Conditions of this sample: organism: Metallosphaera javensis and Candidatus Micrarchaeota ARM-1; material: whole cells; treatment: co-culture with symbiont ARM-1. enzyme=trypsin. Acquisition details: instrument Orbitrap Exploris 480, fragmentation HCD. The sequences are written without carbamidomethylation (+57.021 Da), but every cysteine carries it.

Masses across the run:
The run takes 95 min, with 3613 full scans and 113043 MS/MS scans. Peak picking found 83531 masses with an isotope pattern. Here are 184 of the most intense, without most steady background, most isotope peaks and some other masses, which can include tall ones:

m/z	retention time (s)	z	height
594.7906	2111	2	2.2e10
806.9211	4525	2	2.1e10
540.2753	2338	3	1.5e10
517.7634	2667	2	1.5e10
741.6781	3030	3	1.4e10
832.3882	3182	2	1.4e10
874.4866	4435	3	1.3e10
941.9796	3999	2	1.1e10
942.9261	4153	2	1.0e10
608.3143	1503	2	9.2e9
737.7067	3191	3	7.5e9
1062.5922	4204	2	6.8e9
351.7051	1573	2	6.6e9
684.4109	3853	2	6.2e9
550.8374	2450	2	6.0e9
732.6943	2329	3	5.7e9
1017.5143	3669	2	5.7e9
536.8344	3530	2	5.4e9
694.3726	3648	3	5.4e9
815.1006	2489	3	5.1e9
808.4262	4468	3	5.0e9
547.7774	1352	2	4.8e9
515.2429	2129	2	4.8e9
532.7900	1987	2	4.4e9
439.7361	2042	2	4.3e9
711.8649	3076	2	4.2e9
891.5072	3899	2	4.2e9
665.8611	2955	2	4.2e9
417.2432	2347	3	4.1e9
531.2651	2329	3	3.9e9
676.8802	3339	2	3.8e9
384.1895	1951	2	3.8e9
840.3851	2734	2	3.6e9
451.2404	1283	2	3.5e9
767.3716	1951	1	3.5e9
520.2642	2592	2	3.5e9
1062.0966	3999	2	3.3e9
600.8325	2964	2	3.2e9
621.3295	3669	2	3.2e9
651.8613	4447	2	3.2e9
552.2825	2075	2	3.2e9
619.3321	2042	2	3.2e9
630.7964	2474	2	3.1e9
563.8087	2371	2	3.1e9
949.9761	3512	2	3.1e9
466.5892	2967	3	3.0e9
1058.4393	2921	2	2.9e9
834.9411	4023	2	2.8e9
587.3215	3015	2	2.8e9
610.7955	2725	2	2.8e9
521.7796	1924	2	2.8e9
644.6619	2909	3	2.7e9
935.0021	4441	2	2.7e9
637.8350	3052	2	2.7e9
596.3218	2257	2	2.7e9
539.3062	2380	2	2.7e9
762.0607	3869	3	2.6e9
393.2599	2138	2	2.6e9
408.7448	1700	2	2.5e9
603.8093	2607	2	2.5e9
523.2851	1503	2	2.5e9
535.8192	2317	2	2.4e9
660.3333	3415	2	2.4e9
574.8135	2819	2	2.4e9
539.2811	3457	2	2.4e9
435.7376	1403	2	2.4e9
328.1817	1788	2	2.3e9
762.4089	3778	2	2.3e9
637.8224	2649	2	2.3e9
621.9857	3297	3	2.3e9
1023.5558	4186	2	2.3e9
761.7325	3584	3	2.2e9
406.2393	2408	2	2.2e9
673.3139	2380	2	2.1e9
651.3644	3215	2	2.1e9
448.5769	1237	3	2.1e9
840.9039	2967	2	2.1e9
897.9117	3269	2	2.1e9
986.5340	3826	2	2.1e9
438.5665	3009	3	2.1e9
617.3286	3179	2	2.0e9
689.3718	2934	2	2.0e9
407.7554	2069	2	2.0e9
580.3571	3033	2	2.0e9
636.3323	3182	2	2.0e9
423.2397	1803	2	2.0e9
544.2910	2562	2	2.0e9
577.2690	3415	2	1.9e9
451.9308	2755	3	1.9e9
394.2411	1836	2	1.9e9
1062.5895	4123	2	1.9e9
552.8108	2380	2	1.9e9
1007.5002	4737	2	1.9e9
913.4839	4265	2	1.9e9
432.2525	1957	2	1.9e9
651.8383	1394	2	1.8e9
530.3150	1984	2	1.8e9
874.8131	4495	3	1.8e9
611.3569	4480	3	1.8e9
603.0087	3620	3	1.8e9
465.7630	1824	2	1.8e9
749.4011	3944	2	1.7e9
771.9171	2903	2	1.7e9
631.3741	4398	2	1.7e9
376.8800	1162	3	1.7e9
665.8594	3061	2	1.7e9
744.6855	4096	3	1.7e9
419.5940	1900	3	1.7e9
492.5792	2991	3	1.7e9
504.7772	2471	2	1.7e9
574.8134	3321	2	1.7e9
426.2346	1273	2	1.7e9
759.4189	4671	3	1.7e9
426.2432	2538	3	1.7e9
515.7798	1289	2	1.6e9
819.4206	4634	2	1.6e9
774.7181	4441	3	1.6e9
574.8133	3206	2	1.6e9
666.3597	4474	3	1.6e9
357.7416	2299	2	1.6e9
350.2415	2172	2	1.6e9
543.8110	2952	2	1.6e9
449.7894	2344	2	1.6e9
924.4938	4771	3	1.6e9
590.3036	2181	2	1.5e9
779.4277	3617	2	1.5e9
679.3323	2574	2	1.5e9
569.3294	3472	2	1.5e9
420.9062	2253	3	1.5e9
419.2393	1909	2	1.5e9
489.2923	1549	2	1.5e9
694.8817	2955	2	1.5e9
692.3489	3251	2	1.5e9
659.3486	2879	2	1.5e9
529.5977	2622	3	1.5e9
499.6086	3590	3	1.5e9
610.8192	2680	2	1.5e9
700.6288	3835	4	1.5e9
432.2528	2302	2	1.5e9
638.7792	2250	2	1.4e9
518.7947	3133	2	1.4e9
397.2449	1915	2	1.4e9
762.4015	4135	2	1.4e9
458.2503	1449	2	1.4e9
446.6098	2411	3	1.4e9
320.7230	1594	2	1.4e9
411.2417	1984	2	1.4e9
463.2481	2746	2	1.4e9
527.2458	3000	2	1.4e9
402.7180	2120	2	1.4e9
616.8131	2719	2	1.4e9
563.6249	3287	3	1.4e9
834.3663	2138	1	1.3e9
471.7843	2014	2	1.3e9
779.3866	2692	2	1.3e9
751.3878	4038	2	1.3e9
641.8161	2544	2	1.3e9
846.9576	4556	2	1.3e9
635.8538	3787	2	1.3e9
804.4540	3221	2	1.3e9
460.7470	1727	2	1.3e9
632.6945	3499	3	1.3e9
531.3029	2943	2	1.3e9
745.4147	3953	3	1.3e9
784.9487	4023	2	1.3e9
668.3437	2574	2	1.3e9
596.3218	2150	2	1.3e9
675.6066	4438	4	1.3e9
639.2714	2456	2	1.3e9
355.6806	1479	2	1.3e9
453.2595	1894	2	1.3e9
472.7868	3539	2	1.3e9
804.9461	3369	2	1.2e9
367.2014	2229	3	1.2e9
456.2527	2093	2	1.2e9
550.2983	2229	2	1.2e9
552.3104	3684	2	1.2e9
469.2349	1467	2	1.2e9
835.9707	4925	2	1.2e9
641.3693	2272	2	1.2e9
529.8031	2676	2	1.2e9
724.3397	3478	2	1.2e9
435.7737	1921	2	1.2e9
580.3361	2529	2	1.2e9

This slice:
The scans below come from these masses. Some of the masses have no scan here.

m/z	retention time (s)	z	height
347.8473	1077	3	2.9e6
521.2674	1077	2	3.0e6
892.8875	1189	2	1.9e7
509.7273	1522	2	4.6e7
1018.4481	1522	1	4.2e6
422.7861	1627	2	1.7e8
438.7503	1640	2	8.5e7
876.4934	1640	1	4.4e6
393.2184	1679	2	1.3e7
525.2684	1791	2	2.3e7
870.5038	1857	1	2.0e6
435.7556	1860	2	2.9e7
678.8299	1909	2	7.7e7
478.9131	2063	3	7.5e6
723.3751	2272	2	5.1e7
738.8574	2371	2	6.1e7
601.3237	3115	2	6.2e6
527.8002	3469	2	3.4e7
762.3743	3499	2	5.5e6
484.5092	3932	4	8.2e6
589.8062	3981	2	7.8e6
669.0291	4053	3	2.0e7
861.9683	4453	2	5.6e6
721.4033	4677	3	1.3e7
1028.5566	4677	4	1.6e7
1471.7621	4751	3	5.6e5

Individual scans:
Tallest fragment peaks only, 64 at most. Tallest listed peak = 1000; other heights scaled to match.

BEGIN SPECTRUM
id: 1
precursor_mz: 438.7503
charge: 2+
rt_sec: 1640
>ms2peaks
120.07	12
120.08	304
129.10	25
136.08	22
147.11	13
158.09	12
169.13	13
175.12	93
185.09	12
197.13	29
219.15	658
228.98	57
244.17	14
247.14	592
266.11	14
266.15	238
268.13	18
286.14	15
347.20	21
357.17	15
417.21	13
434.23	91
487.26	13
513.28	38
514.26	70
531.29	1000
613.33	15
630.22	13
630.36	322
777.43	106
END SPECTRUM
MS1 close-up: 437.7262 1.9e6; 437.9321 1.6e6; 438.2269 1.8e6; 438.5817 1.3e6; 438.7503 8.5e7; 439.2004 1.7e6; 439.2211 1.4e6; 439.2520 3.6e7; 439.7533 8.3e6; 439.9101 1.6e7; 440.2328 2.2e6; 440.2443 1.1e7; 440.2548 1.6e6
Shortlist:
1. VFVPSTAR, firm
Peak labels: 120.08 (imm(F)), 158.09 (y(1)-NH3+), 169.13 (int VP-CO), 175.12 (y(1)+), 185.09 (int PS), 197.13 (int VP), 219.15 (a(2)+), 247.14 (b(2)+), 266.15 (y(5)++), 268.13 (int PST-H2O), 286.14 (int PST), 347.20 (y(3)+), 357.17 (int PSTA), 417.21 (y(4)-NH3+), 434.23 (y(4)+), 513.28 (y(5)-H2O+), 514.26 (y(5)-NH3+), 531.29 (y(5)+), 613.33 (b(6)-H2O+), 630.36 (y(6)+), 777.43 (y(7)+)

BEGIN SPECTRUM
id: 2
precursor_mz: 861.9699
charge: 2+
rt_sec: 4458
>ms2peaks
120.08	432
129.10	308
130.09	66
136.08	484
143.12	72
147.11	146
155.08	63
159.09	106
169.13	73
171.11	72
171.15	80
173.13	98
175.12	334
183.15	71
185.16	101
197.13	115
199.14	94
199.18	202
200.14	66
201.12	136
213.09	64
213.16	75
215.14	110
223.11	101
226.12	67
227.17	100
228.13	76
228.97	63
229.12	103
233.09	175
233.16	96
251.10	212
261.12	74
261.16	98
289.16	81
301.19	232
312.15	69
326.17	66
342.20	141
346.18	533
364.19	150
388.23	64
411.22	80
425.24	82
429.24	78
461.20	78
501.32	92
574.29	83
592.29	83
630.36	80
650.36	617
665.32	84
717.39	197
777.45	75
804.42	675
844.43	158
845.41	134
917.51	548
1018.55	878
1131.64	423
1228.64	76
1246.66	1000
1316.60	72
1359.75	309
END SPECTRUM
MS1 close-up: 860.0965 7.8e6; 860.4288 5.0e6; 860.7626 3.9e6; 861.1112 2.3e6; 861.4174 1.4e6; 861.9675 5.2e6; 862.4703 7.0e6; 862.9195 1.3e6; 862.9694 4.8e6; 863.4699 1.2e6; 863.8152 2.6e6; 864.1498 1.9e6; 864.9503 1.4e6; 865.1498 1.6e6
Shortlist:
1. YSLIDLTISSEIVNR, firm
Peak labels: 136.08 (imm(Y)), 173.13 (int SL-CO), 175.12 (y(1)+), 185.16 (int IV-CO), 197.13 (int LT-H2O), 199.18 (int LI-CO), 201.12 (int SL), 213.16 (int IV), 215.14 (int LT), 223.11 (a(2)+), 227.17 (int LI), 229.12 (int ID), 233.09 (b(2)-H2O+), 251.10 (b(2)+), 289.16 (y(2)+), 342.20 (int LID), 346.18 (b(3)-H2O+), 364.19 (b(3)+), 388.23 (y(3)+), 429.24 (int SLID), 501.32 (y(4)+), 574.29 (b(5)-H2O+), 592.29 (b(5)+), 630.36 (y(5)+), 717.39 (y(6)+), 804.42 (y(7)+), 917.51 (y(8)+), 1018.55 (y(9)+), 1131.64 (y(10)+), 1246.66 (y(11)+), 1359.75 (y(12)+)

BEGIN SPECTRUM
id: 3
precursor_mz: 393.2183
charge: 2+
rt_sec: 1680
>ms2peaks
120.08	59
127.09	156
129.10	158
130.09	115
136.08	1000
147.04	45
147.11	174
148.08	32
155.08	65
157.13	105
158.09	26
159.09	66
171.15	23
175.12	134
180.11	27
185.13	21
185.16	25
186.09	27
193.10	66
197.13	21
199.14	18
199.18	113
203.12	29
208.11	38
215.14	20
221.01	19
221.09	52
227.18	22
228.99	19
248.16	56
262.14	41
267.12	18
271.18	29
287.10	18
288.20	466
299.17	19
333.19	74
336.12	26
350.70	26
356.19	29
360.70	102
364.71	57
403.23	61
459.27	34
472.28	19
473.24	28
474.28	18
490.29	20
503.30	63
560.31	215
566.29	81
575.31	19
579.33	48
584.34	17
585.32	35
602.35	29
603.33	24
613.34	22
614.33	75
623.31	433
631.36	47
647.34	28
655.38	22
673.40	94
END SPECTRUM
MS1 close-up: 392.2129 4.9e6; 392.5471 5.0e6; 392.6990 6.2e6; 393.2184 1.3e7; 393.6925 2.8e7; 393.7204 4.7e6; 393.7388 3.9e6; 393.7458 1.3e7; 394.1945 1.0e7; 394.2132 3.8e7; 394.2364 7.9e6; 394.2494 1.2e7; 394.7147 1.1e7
Shortlist:
1. GPQGLWK, good
Peak labels: 127.09 (a(2)+), 129.10 (y(1)-H2O+), 130.09 (y(1)-NH3+), 147.11 (y(1)+), 155.08 (b(2)+), 159.09 (imm(W)), 333.19 (y(2)+), 356.19 (y(6)-NH3++), 364.71 (y(6)++), 503.30 (y(4)+), 614.33 (y(5)-NH3+), 631.36 (y(5)+)

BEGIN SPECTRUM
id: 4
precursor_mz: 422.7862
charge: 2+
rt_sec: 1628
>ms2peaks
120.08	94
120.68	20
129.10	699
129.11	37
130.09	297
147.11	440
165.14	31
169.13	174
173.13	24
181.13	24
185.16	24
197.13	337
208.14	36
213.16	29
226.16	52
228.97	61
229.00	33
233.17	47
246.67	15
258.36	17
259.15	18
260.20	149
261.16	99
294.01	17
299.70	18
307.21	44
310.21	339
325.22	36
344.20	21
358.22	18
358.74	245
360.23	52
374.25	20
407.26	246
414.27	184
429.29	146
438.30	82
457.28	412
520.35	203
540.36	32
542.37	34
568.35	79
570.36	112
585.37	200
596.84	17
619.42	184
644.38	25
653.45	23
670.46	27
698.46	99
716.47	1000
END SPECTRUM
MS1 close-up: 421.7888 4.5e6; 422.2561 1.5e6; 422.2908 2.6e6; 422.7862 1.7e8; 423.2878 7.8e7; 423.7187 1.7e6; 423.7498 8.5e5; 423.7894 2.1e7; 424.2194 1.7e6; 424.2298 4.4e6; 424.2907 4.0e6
Shortlist:
1. KPVIFIK, firm
Peak labels: 120.08 (imm(F)), 129.10 (y(1)-H2O+), 130.09 (y(1)-NH3+), 147.11 (y(1)+), 169.13 (int PV-CO), 185.16 (int VI-CO), 197.13 (int PV), 208.14 (b(2)-H2O+), 213.16 (int VI), 226.16 (b(2)+), 233.17 (int IF-CO), 260.20 (y(2)+), 261.16 (int IF), 307.21 (b(3)-H2O+), 310.21 (y(5)++), 325.22 (b(3)+), 358.74 (y(6)++), 360.23 (int VIF), 374.25 (int IFI), 407.26 (y(3)+), 414.27 (precursor-NH3++), 438.30 (b(4)+), 457.28 (int PVIF), 520.35 (y(4)+), 568.35 (b(5)-NH3+), 570.36 (int PVIFI), 585.37 (b(5)+), 619.42 (y(5)+), 670.46 (a(6)+), 698.46 (b(6)+), 716.47 (y(6)+)

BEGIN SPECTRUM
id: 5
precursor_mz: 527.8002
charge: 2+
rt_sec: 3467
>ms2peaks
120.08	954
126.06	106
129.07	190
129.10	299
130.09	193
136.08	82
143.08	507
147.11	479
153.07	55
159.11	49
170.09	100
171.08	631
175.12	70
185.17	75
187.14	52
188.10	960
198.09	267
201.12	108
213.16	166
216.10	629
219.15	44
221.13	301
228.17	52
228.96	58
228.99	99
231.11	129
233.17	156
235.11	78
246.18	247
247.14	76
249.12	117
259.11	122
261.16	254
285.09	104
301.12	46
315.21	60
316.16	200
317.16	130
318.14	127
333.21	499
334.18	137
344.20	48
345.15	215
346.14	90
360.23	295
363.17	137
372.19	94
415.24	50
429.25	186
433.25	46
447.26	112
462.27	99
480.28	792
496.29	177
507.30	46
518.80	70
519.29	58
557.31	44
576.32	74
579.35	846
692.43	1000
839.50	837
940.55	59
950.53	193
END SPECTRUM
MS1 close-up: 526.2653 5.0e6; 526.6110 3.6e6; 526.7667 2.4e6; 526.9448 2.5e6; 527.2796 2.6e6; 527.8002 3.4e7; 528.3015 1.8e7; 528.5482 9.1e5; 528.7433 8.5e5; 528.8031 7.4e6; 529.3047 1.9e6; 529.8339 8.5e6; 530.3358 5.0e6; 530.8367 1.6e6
Shortlist:
1. NTFLVFSVK, firm
Peak labels: 120.08 (imm(F)), 129.10 (y(1)-H2O+), 130.09 (y(1)-NH3+), 147.11 (y(1)+), 185.17 (int LV-CO), 188.10 (a(2)+), 198.09 (b(2)-H2O+), 213.16 (int LV), 216.10 (b(2)+), 219.15 (int VF-CO), 221.13 (int TF-CO), 228.17 (y(2)-H2O+), 231.11 (int TF-H2O), 233.17 (int FL-CO), 246.18 (y(2)+), 247.14 (int VF), 249.12 (int TF), 261.16 (int FL), 315.21 (y(3)-H2O+), 316.16 (int VFS-H2O), 333.21 (y(3)+), 334.18 (int VFS), 345.15 (b(3)-H2O+), 346.14 (b(3)-NH3+), 360.23 (int FLV), 363.17 (b(3)+), 447.26 (int LVFS), 462.27 (y(4)-H2O+), 480.28 (y(4)+), 507.30 (int FLVF), 518.80 (precursor-H2O++), 519.29 (precursor-NH3++), 557.31 (b(5)-H2O+), 579.35 (y(5)+), 692.43 (y(6)+), 839.50 (y(7)+), 940.55 (y(8)+)

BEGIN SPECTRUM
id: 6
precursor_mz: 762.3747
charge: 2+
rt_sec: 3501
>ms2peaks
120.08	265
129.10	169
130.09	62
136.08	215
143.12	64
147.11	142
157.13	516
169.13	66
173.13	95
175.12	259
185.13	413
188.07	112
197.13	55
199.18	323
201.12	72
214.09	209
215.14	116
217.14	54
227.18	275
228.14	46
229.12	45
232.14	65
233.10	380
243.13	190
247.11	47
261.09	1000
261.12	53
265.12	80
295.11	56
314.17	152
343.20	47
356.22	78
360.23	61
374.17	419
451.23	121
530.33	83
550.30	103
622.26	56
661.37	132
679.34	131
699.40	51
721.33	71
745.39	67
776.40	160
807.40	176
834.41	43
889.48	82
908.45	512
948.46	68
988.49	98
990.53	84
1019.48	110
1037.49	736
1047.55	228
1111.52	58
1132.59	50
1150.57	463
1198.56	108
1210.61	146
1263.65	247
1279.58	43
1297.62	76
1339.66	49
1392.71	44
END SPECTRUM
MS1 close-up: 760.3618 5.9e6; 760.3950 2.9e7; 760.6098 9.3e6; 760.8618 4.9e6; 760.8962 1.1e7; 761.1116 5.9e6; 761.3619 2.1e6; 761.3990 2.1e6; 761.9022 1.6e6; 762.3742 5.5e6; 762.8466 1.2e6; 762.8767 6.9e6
Shortlist: no reliable match

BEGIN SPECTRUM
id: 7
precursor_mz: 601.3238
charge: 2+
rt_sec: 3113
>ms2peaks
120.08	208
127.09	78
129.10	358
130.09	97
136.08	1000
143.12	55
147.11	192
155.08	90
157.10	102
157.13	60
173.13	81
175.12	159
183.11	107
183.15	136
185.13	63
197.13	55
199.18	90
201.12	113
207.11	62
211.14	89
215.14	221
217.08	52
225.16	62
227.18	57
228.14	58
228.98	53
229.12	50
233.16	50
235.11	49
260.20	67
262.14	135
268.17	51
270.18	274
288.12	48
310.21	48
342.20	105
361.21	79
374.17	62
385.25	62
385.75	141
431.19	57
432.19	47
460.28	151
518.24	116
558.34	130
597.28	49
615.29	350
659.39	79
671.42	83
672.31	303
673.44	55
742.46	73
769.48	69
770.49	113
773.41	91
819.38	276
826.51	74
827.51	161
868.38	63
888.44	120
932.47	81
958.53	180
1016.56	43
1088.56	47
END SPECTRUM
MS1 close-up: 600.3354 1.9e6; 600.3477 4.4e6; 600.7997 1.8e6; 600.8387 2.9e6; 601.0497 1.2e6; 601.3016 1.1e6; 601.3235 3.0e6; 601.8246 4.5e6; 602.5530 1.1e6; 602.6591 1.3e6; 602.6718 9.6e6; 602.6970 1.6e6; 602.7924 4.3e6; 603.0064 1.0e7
Shortlist:
1. GVLLFGPPGCGK, firm
Peak labels: 120.08 (imm(F)), 129.10 (a(2)+), 130.09 (y(1)-NH3+), 147.11 (y(1)+), 157.10 (b(2)+), 270.18 (b(3)+), 518.24 (y(5)+), 615.29 (y(6)+), 672.31 (y(7)+), 819.38 (y(8)+), 932.47 (y(9)+)

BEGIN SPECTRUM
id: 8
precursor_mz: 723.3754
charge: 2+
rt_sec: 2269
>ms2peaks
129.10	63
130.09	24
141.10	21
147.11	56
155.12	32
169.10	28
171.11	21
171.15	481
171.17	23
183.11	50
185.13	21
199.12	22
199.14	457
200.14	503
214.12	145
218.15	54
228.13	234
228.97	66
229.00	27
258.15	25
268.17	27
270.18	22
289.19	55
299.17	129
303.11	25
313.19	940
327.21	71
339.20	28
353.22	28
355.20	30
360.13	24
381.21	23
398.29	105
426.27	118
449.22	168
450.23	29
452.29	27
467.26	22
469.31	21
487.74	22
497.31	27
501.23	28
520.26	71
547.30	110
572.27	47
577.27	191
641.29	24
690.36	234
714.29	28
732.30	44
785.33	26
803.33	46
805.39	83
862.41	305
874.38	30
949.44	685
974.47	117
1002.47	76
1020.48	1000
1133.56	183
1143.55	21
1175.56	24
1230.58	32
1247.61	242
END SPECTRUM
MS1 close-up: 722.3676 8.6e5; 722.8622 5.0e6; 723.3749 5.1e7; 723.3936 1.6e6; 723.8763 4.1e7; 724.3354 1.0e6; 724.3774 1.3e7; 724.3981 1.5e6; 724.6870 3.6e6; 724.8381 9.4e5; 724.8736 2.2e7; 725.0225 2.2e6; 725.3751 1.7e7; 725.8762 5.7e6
Shortlist:
1. VVNIASGDLGACAAK, firm
Peak labels: 129.10 (y(1)-H2O+), 130.09 (y(1)-NH3+), 147.11 (y(1)+), 171.11 (int LG), 171.15 (a(2)+), 185.13 (int IA), 199.14 (b(2)+), 200.14 (y(2)-H2O+), 214.12 (int VN), 218.15 (y(2)+), 228.13 (int NI), 289.19 (y(3)+), 299.17 (int NIA), 303.11 (int ACA), 313.19 (b(3)+), 327.21 (int VNI), 360.13 (int GACA), 426.27 (b(4)+), 449.22 (y(4)+), 469.31 (a(5)+), 497.31 (b(5)+), 520.26 (y(5)+), 577.27 (y(6)+), 690.36 (y(7)+), 805.39 (y(8)+), 862.41 (y(9)+), 949.44 (y(10)+), 1002.47 (y(11)-H2O+), 1020.48 (y(11)+), 1133.56 (y(12)+), 1230.58 (y(13)-NH3+), 1247.61 (y(13)+)

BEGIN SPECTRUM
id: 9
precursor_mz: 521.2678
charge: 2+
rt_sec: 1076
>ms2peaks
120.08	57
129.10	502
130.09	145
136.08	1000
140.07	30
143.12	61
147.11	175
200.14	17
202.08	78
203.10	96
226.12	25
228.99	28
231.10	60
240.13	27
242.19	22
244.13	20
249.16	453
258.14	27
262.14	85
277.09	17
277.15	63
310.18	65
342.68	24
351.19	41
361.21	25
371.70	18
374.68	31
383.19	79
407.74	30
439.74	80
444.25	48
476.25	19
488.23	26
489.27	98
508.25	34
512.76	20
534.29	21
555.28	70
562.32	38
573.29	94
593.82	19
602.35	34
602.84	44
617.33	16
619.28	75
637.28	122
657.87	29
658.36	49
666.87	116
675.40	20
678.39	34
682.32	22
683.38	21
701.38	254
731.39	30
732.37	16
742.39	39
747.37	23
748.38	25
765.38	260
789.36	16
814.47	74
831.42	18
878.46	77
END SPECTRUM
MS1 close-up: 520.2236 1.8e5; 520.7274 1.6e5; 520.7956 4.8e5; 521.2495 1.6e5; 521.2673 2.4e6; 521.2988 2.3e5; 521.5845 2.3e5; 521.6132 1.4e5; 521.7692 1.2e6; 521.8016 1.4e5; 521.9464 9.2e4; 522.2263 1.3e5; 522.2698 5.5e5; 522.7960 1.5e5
Shortlist:
1. YLKEM(+15.99)VDK, firm
Peak labels: 129.10 (y(1)-H2O+), 130.09 (y(1)-NH3+), 136.08 (imm(Y)), 147.11 (y(1)+), 240.13 (int KE-H2O), 242.19 (int LK), 244.13 (y(2)-H2O+), 249.16 (a(2)+), 258.14 (int KE), 262.14 (y(2)+), 277.09 (int EM(+15.99)), 277.15 (b(2)+), 351.19 (y(6)-CH4SO++), 361.21 (y(3)+), 374.68 (y(6)-NH3++), 383.19 (y(6)++), 407.74 (y(7)-CH4SO++), 439.74 (y(7)++), 444.25 (y(4)-CH4SO+), 508.25 (y(4)+), 534.29 (b(4)+), 573.29 (y(5)-CH4SO+), 617.33 (b(5)-CH4SO+), 619.28 (y(5)-H2O+), 637.28 (y(5)+), 701.38 (y(6)-CH4SO+), 747.37 (y(6)-H2O+), 765.38 (y(6)+), 814.47 (y(7)-CH4SO+), 831.42 (b(7)-CH4SO+), 878.46 (y(7)+)

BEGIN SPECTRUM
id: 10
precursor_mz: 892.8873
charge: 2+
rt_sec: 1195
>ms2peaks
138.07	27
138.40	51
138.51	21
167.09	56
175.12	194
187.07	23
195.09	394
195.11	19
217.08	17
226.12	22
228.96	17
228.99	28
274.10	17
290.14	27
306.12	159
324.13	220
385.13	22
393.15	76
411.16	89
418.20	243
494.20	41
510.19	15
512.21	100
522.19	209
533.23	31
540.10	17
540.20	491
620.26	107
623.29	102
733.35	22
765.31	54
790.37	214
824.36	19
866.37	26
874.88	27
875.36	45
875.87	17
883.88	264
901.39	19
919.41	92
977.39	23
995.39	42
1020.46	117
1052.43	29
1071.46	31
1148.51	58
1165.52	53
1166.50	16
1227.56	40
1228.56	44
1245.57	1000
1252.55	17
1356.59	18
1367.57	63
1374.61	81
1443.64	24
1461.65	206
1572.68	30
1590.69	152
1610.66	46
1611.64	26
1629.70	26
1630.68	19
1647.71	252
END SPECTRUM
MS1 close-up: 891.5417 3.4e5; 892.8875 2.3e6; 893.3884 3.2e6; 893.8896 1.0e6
Shortlist: no confident match

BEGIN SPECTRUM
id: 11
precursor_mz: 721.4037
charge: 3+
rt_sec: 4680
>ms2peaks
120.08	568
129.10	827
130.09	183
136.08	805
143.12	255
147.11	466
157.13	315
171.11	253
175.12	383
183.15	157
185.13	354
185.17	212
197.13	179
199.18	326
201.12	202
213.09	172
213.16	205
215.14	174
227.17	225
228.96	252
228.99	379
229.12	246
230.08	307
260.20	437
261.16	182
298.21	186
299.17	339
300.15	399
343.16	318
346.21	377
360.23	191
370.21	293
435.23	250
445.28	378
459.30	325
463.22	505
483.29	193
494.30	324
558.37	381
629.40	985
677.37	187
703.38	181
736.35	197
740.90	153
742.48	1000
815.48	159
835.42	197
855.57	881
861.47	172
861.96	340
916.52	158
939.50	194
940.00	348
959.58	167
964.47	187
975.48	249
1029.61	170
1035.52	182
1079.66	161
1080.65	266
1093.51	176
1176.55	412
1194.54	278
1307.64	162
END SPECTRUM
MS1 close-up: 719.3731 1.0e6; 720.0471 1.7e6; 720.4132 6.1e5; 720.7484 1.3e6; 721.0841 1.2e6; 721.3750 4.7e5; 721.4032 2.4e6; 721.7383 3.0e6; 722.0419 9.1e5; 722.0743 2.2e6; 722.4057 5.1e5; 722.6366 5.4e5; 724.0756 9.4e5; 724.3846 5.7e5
Shortlist:
1. YKEDLSVEETILLALNALK, firm
Peak labels: 129.10 (y(1)-H2O+), 130.09 (y(1)-NH3+), 136.08 (imm(Y)), 147.11 (y(1)+), 260.20 (y(2)+), 298.21 (int LLA), 299.17 (int ALN), 370.21 (int ALNA), 445.28 (y(4)+), 558.37 (y(5)+), 629.40 (y(6)+), 736.35 (b(6)+), 742.48 (y(7)+), 835.42 (b(7)+), 855.57 (y(8)+), 964.47 (b(8)+), 1093.51 (b(9)+), 1176.55 (b(10)-H2O+), 1307.64 (b(11)+)

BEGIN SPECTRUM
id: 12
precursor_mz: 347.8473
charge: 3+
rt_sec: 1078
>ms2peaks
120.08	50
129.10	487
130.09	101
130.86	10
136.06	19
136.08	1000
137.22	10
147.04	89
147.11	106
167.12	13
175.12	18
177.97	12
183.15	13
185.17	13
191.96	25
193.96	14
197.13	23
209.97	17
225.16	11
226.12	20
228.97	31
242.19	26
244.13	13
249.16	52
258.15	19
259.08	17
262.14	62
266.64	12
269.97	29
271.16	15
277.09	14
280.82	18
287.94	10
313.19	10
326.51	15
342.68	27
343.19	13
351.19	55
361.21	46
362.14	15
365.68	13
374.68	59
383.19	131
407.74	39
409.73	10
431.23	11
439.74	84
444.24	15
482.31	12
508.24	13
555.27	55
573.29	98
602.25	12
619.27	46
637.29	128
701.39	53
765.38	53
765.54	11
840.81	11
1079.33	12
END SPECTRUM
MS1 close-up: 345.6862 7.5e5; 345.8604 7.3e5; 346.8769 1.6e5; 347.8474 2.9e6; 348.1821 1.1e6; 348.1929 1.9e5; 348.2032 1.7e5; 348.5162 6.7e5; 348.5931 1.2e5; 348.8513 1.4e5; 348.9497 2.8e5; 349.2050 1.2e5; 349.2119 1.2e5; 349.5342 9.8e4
Same neutral mass as scan 9, in a different charge state and at about the same time. The peaks in common include scan 9's y(1)+, y(2)+, y(3)+, y(4)+, y(5)+, y(6)+, y(6)++ and y(7)++.
Shortlist:
1. YLKEM(+15.99)VDK, firm
Peak labels: 129.10 (y(1)-H2O+), 130.09 (y(1)-NH3+), 136.08 (imm(Y)), 147.11 (y(1)+), 242.19 (int LK), 244.13 (y(2)-H2O+), 249.16 (a(2)+), 258.15 (int KE), 259.08 (int EM(+15.99)-H2O), 262.14 (y(2)+), 277.09 (int EM(+15.99)), 326.51 (precursor-CH4SO+++), 351.19 (y(6)-CH4SO++), 361.21 (y(3)+), 362.14 (int M(+15.99)VD), 374.68 (y(6)-NH3++), 383.19 (y(6)++), 407.74 (y(7)-CH4SO++), 439.74 (y(7)++), 444.24 (y(4)-CH4SO+), 508.24 (y(4)+), 573.29 (y(5)-CH4SO+), 619.27 (y(5)-H2O+), 637.29 (y(5)+), 701.39 (y(6)-CH4SO+), 765.38 (y(6)+)

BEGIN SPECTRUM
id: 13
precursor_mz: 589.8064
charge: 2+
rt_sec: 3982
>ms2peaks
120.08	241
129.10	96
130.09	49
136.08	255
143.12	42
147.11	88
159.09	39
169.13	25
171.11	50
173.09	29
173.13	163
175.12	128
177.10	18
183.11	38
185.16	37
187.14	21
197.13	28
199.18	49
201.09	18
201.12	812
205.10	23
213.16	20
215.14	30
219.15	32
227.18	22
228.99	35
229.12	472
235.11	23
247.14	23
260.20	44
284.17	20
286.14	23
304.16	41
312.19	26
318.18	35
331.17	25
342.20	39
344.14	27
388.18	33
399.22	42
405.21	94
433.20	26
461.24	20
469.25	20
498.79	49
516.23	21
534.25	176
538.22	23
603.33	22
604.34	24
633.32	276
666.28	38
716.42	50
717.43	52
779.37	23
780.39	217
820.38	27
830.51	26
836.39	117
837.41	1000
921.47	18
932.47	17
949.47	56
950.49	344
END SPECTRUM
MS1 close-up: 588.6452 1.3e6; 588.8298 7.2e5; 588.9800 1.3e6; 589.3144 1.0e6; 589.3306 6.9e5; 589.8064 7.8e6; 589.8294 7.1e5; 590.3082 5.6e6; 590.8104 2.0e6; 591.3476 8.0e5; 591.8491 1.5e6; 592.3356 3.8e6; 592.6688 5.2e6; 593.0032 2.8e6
Shortlist:
1. DLLGFVETER, firm
Peak labels: 120.08 (imm(F)), 143.12 (int LG-CO), 171.11 (int LG), 175.12 (y(1)+), 177.10 (int GF-CO), 199.18 (int LL-CO), 201.12 (a(2)+), 205.10 (int GF), 219.15 (int FV-CO), 227.18 (int LL), 229.12 (b(2)+), 247.14 (int FV), 304.16 (y(2)+), 318.18 (int LGF), 342.20 (b(3)+), 388.18 (y(3)-NH3+), 399.22 (b(4)+), 405.21 (y(3)+), 534.25 (y(4)+), 633.32 (y(5)+), 780.39 (y(6)+), 820.38 (y(7)-NH3+), 837.41 (y(7)+), 950.49 (y(8)+)

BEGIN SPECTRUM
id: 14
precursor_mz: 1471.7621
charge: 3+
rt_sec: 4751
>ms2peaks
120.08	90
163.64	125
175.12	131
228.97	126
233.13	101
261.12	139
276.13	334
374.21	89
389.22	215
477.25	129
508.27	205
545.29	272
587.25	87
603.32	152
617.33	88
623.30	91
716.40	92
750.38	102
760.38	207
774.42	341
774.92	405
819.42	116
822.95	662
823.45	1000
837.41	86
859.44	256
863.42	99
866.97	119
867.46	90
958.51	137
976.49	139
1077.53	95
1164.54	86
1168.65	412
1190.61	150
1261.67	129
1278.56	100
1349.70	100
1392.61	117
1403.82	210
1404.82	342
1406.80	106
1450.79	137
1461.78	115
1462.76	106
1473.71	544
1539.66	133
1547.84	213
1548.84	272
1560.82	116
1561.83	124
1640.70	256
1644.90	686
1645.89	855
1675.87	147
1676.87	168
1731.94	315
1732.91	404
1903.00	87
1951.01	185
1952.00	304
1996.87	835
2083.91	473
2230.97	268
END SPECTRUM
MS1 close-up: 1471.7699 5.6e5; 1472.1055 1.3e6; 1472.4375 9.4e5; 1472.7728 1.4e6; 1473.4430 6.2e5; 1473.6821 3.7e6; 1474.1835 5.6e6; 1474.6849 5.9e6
Shortlist:
1. WREDLYLTIASIVDFQPYITSGISPPPANPLVVSQPCIR, good
Peak labels: 120.08 (imm(F)), 175.12 (y(1)+), 374.21 (int PYI), 477.25 (int PPPAN), 545.29 (y(4)+), 587.25 (b(4)+), 760.38 (y(6)+), 774.42 (y(14)++), 774.92 (y(14)++ iso1), 822.95 (y(15)++), 823.45 (y(15)++ iso1), 859.44 (y(7)+), 958.51 (y(8)+), 976.49 (b(7)+), 1077.53 (b(8)+), 1168.65 (y(10)+), 1190.61 (b(9)+), 1261.67 (b(10)+), 1450.79 (y(13)+), 1461.78 (b(12)+), 1547.84 (y(14)+), 1548.84 (y(14)+ iso1), 1560.82 (b(13)+), 1561.83 (b(13)+ iso1), 1644.90 (y(15)+), 1645.89 (y(15)+ iso1), 1675.87 (b(14)+), 1676.87 (b(14)+ iso1), 1731.94 (y(16)+), 1951.01 (b(16)+), 1952.00 (b(16)+ iso1)

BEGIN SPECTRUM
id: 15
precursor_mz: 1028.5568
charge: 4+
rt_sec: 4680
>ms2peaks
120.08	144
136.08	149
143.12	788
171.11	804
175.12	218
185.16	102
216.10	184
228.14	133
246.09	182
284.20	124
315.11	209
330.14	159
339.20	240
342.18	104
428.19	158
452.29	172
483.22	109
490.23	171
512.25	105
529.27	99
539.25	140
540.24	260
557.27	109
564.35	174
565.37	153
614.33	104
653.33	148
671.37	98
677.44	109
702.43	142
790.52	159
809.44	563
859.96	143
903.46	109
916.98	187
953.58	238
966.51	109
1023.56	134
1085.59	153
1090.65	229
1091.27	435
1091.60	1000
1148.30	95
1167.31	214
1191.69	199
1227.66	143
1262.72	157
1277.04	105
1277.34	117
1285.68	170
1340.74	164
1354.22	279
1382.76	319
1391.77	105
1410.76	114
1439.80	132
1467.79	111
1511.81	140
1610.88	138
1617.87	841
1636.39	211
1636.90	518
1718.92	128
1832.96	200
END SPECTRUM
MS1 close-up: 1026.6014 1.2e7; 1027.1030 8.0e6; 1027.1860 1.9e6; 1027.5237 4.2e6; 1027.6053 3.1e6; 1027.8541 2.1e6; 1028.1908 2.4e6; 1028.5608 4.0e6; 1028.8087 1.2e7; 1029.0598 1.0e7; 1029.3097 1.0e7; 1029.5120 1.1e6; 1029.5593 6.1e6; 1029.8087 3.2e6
Shortlist:
1. AVIGGNTGGIPLQIIHGYTGFLVNTPEEATHYLIYLLR, firm
Peak labels: 120.08 (imm(F)), 136.08 (imm(Y)), 143.12 (a(2)+), 171.11 (b(2)+), 175.12 (y(1)+), 216.10 (int NT), 228.14 (int IGG), 284.20 (b(3)+), 330.14 (int GGNT), 339.20 (int PLQ), 342.18 (int IGGN), 452.29 (int IPLQ), 564.35 (y(4)+), 565.37 (int PLQII), 653.33 (b(8)-NH3+), 677.44 (y(5)+), 702.43 (int PLQIIH), 790.52 (y(6)+), 809.44 (y(13)++), 859.96 (y(14)++), 916.98 (y(15)++), 953.58 (y(7)+), 966.51 (y(16)++), 1090.65 (y(8)+), 1091.27 (y(28)+++), 1091.60 (y(28)+++ iso1), 1191.69 (y(9)+), 1262.72 (y(10)+), 1285.68 (y(22)++), 1354.22 (y(23)++), 1391.77 (y(11)+), 1410.76 (y(24)++), 1617.87 (y(13)+), 1636.39 (y(28)++), 1636.90 (y(28)++ iso1), 1718.92 (y(14)+), 1832.96 (y(15)+)

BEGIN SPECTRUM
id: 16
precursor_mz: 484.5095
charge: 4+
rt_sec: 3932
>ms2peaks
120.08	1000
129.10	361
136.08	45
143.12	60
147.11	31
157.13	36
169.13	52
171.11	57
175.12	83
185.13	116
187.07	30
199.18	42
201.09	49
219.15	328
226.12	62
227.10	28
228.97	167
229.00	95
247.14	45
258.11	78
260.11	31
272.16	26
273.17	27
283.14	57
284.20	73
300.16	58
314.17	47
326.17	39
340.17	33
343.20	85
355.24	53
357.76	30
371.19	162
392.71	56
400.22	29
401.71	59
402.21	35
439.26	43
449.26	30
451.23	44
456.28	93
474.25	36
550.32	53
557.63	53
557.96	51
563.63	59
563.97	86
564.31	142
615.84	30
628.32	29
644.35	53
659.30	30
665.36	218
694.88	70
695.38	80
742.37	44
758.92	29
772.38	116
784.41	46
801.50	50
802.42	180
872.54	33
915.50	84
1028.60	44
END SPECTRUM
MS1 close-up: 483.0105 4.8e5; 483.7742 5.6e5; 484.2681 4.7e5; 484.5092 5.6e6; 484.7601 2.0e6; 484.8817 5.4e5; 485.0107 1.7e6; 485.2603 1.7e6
Shortlist:
1. FVGDKTGMALLHTLFER, firm
Peak labels: 120.08 (imm(F)), 157.13 (int AL-CO), 175.12 (y(1)+), 185.13 (int AL), 219.15 (a(2)+), 226.12 (y(3)++), 247.14 (b(2)+), 260.11 (int GMA), 392.71 (y(6)-H2O++), 401.71 (y(6)++), 449.26 (y(7)-H2O++), 451.23 (y(3)+), 550.32 (y(9)++), 563.63 (y(15)+++), 563.97 (y(15)+++ iso1), 564.31 (y(4)+), 615.84 (y(10)++), 644.35 (y(11)++), 665.36 (y(5)+), 694.88 (y(12)++), 695.38 (y(12)++ iso1), 758.92 (y(13)++), 784.41 (y(6)-H2O+), 802.42 (y(6)+), 915.50 (y(7)+), 1028.60 (y(8)+)

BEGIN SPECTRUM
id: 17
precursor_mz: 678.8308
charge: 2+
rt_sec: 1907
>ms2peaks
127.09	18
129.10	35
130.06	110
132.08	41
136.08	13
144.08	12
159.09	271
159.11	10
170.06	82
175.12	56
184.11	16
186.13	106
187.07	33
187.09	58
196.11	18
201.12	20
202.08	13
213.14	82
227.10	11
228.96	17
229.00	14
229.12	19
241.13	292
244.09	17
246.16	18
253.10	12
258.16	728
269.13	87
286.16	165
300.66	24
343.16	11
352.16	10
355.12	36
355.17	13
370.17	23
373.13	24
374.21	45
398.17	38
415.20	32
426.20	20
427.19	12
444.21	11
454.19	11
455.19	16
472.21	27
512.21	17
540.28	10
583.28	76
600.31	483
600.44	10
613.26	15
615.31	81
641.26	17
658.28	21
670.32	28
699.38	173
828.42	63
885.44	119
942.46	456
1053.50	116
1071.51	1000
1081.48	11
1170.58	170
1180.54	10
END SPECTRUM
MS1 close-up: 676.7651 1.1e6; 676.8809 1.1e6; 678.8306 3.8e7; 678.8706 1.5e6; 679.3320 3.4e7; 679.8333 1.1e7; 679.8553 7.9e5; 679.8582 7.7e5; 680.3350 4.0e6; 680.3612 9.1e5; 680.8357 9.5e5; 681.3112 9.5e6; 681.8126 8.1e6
Shortlist:
1. WVEGGEVPEQAR, firm
Peak labels: 159.09 (imm(W)), 175.12 (y(1)+), 201.12 (int VE-CO), 227.10 (int PE), 229.12 (int VE), 244.09 (int EGG), 246.16 (y(2)+), 258.16 (a(2)+), 286.16 (b(2)+), 343.16 (int VEGG), 373.13 (int EGGE), 374.21 (y(3)+), 415.20 (b(3)+), 426.20 (int PEQA), 583.28 (y(5)-NH3+), 600.31 (y(5)+), 658.28 (b(6)+), 670.32 (precursor-NH3++), 699.38 (y(6)+), 828.42 (y(7)+), 885.44 (y(8)+), 942.46 (y(9)+), 1053.50 (y(10)-H2O+), 1071.51 (y(10)+), 1170.58 (y(11)+)

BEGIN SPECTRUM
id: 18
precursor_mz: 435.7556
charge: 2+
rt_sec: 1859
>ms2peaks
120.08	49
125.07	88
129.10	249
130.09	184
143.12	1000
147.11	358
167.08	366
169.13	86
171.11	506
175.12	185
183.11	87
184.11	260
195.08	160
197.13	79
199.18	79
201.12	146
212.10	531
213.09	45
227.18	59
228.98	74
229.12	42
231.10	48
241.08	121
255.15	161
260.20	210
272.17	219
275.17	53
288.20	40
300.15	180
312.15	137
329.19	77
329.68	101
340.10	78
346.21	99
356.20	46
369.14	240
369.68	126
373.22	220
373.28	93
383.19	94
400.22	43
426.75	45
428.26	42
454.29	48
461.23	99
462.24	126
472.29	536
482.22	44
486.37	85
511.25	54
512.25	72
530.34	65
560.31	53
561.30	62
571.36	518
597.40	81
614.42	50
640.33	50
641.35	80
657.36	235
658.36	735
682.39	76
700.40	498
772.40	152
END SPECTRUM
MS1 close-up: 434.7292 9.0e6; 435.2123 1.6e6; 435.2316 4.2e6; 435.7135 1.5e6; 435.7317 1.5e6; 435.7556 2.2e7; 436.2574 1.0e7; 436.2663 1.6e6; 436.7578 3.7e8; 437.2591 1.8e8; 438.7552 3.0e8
Shortlist:
1. GLEVVTPR, firm
Peak labels: 143.12 (a(2)+), 171.11 (b(2)+), 175.12 (y(1)+), 255.15 (y(2)-NH3+), 272.17 (y(2)+), 300.15 (b(3)+), 356.20 (y(3)-NH3+), 373.22 (y(3)+), 426.75 (precursor-H2O++), 472.29 (y(4)+), 571.36 (y(5)+), 682.39 (y(6)-H2O+), 700.40 (y(6)+)

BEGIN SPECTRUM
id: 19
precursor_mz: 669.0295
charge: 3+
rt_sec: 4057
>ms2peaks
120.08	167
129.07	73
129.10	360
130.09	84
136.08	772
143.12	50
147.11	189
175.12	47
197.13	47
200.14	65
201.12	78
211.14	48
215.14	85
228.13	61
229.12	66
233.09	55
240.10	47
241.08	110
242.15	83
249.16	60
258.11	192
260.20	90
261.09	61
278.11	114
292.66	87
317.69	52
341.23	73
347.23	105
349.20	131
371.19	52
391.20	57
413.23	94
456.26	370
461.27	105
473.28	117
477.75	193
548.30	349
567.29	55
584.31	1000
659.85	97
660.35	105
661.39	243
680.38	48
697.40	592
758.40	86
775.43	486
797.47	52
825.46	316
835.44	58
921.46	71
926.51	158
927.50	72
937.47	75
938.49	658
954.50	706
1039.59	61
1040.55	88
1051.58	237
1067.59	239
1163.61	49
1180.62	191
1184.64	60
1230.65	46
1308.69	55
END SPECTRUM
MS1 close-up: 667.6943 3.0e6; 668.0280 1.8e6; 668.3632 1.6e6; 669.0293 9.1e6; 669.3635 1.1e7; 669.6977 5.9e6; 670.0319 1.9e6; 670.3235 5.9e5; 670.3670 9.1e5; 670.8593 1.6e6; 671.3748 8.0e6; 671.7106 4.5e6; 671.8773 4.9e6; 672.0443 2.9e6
Shortlist:
1. RALDQLQELYNLSNSLK, firm
Peak labels: 129.10 (y(1)-H2O+), 130.09 (y(1)-NH3+), 136.08 (imm(Y)), 147.11 (y(1)+), 200.14 (int NL-CO), 201.12 (int LS), 228.13 (int NL), 229.12 (int LD), 240.10 (int QE-H2O), 242.15 (int QL), 258.11 (int QE), 260.20 (y(2)+), 278.11 (int YN), 292.66 (b(5)++), 341.23 (b(3)+), 347.23 (y(3)+), 349.20 (b(6)++), 391.20 (int LYN), 413.23 (b(7)++), 456.26 (b(4)+), 461.27 (y(4)+), 477.75 (b(8)++), 548.30 (y(5)+), 567.29 (b(5)-NH3+), 584.31 (b(5)+), 661.39 (y(6)+), 680.38 (b(6)-NH3+), 697.40 (b(6)+), 758.40 (y(7)-NH3+), 775.43 (y(7)+), 797.47 (a(7)+), 825.46 (b(7)+), 921.46 (y(8)-NH3+), 926.51 (a(8)+), 937.47 (b(8)-NH3+), 938.49 (y(8)+), 954.50 (b(8)+), 1039.59 (a(9)+), 1051.58 (y(9)+), 1067.59 (b(9)+), 1180.62 (y(10)+), 1230.65 (b(10)+)

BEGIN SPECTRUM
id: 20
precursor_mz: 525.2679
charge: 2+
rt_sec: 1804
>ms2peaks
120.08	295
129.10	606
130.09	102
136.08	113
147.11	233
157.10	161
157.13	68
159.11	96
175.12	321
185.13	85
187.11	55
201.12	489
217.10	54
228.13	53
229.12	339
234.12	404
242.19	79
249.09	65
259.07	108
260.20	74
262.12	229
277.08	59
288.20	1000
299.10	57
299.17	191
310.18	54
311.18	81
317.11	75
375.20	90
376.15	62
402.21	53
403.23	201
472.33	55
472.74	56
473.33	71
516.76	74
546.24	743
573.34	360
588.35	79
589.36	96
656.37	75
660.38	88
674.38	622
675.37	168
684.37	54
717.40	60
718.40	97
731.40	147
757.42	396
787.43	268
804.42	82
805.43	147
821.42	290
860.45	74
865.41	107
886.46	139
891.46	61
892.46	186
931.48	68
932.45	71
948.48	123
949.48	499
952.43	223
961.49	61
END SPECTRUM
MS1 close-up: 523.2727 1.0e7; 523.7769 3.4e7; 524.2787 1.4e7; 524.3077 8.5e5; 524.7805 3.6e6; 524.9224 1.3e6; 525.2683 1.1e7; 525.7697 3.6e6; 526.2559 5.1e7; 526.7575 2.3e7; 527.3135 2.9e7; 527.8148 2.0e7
Shortlist:
1. VEM(+15.99)TGIDIR, firm
Peak labels: 175.12 (y(1)+), 201.12 (a(2)+), 229.12 (b(2)+), 288.20 (y(2)+), 376.15 (b(3)+), 402.21 (y(7)-H2O++), 403.23 (y(3)+), 573.34 (y(5)+), 656.37 (y(6)-H2O+), 757.42 (y(7)-CH4SO+), 821.42 (y(7)+), 886.46 (y(8)-CH4SO+), 932.45 (y(8)-H2O+)

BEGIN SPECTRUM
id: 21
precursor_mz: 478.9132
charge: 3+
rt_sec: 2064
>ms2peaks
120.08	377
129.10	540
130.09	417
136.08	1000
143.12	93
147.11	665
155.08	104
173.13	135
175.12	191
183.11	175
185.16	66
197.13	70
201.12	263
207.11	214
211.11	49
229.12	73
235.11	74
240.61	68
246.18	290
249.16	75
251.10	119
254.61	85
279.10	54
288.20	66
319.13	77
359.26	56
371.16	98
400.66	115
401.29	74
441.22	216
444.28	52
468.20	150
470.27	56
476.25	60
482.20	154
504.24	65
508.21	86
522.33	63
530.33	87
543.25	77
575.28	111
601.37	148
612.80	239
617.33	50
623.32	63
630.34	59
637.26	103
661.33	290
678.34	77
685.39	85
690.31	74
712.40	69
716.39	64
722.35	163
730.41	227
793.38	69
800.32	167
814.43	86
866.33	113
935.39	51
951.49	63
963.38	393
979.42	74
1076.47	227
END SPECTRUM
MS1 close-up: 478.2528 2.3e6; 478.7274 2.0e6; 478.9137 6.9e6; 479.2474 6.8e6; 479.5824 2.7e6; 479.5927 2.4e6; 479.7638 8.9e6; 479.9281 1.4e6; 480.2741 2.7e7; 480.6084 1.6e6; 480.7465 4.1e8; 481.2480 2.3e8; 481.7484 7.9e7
Shortlist:
1. IPGTDHEYYIVK, firm
Peak labels: 129.10 (y(1)-H2O+), 130.09 (y(1)-NH3+), 136.08 (imm(Y)), 147.11 (y(1)+), 246.18 (y(2)+), 359.26 (y(3)+), 371.16 (int PGTD), 441.22 (y(11)+++), 476.25 (y(7)++), 508.21 (int PGTDH), 522.33 (y(4)+), 575.28 (y(9)-H2O++), 612.80 (y(10)++), 637.26 (int PGTDHE), 661.33 (y(11)++), 685.39 (y(5)+), 814.43 (y(6)+), 951.49 (y(7)+), 1076.47 (b(9)+)

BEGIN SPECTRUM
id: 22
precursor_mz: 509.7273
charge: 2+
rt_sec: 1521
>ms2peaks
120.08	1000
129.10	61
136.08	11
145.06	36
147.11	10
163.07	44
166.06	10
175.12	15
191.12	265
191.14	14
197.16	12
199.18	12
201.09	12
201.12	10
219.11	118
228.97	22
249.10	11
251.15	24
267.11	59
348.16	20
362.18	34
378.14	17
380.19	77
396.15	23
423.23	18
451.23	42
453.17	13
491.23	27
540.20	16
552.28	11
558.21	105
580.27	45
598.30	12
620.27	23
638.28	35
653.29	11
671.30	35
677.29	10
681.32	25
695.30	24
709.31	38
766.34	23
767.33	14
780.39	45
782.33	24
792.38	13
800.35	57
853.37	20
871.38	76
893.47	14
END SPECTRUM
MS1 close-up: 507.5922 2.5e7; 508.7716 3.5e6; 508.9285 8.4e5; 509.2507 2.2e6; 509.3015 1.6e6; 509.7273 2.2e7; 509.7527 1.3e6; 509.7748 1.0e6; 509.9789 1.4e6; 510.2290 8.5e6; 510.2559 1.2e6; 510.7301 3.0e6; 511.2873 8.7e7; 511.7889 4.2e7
Shortlist:
1. FAEIHEEGS, firm
Peak labels: 120.08 (imm(F)), 145.06 (y(2)-H2O+), 163.07 (y(2)+), 191.12 (a(2)+), 201.09 (int AE), 219.11 (b(2)+), 249.10 (int HE-H2O), 251.15 (int IH), 267.11 (int HE), 348.16 (b(3)+), 362.18 (int EIH-H2O), 378.14 (int HEE-H2O), 380.19 (int EIH), 396.15 (int HEE), 451.23 (int AEIH), 453.17 (int HEEG), 540.20 (y(5)-H2O+), 558.21 (y(5)+), 598.30 (b(5)+), 653.29 (y(6)-H2O+), 671.30 (y(6)+), 782.33 (y(7)-H2O+), 800.35 (y(7)+), 853.37 (y(8)-H2O+), 871.38 (y(8)+)

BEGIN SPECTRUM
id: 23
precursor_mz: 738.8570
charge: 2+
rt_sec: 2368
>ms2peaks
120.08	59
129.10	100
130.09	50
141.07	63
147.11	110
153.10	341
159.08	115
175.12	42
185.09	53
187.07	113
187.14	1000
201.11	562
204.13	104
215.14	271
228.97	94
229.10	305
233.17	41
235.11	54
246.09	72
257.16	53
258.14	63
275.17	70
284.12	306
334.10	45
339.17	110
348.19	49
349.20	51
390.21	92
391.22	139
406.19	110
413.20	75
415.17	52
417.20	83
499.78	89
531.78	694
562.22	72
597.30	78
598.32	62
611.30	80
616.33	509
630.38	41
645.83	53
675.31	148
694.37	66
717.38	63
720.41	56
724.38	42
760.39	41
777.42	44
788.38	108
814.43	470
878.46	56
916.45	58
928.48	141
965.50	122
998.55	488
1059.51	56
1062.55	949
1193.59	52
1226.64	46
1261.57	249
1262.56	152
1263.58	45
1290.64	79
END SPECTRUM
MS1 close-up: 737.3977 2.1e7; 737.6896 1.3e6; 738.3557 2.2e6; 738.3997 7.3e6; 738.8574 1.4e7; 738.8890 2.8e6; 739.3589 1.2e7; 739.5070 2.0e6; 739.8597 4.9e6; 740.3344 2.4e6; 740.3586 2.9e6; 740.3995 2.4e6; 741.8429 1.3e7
Shortlist:
1. GEPMPSTM(+15.99)ELIQK, firm
Peak labels: 129.10 (y(1)-H2O+), 130.09 (y(1)-NH3+), 147.11 (y(1)+), 159.08 (a(2)+), 187.07 (b(2)+), 257.16 (y(2)-H2O+), 258.14 (y(2)-NH3+), 275.17 (y(2)+), 284.12 (b(3)+), 415.17 (b(4)+), 499.78 (y(9)-CH4SO++), 531.78 (y(9)++), 562.22 (int PSTM(+15.99)E), 597.30 (y(10)++), 630.38 (y(5)+), 645.83 (y(11)++), 760.39 (y(6)-NH3+), 777.42 (y(6)+), 878.46 (y(7)+), 965.50 (y(8)+), 998.55 (y(9)-CH4SO+), 1062.55 (y(9)+), 1193.59 (y(10)+), 1226.64 (y(11)-CH4SO+), 1290.64 (y(11)+)

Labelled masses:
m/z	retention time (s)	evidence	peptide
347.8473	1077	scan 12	YLKEM(+15.99)VDK
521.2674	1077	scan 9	YLKEM(+15.99)VDK
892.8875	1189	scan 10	unknown
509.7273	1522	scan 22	FAEIHEEGS
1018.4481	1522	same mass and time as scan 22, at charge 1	FAEIHEEGS
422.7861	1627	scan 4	KPVIFIK
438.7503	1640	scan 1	VFVPSTAR
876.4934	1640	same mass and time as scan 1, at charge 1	VFVPSTAR
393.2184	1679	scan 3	GPQGLWK
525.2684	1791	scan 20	VEM(+15.99)TGIDIR
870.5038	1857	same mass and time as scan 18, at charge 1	GLEVVTPR
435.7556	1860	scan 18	GLEVVTPR
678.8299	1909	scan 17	WVEGGEVPEQAR
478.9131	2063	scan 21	IPGTDHEYYIVK
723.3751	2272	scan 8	VVNIASGDLGACAAK
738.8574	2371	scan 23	GEPMPSTM(+15.99)ELIQK
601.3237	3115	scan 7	GVLLFGPPGCGK
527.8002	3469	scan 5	NTFLVFSVK
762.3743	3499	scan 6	unknown
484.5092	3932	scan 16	FVGDKTGMALLHTLFER
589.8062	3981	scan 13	DLLGFVETER
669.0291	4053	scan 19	RALDQLQELYNLSNSLK
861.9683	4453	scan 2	YSLIDLTISSEIVNR
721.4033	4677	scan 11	YKEDLSVEETILLALNALK
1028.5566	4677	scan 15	AVIGGNTGGIPLQIIHGYTGFLVNTPEEATHYLIYLLR
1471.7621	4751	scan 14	WREDLYLTIASIVDFQPYITSGISPPPANPLVVSQPCIR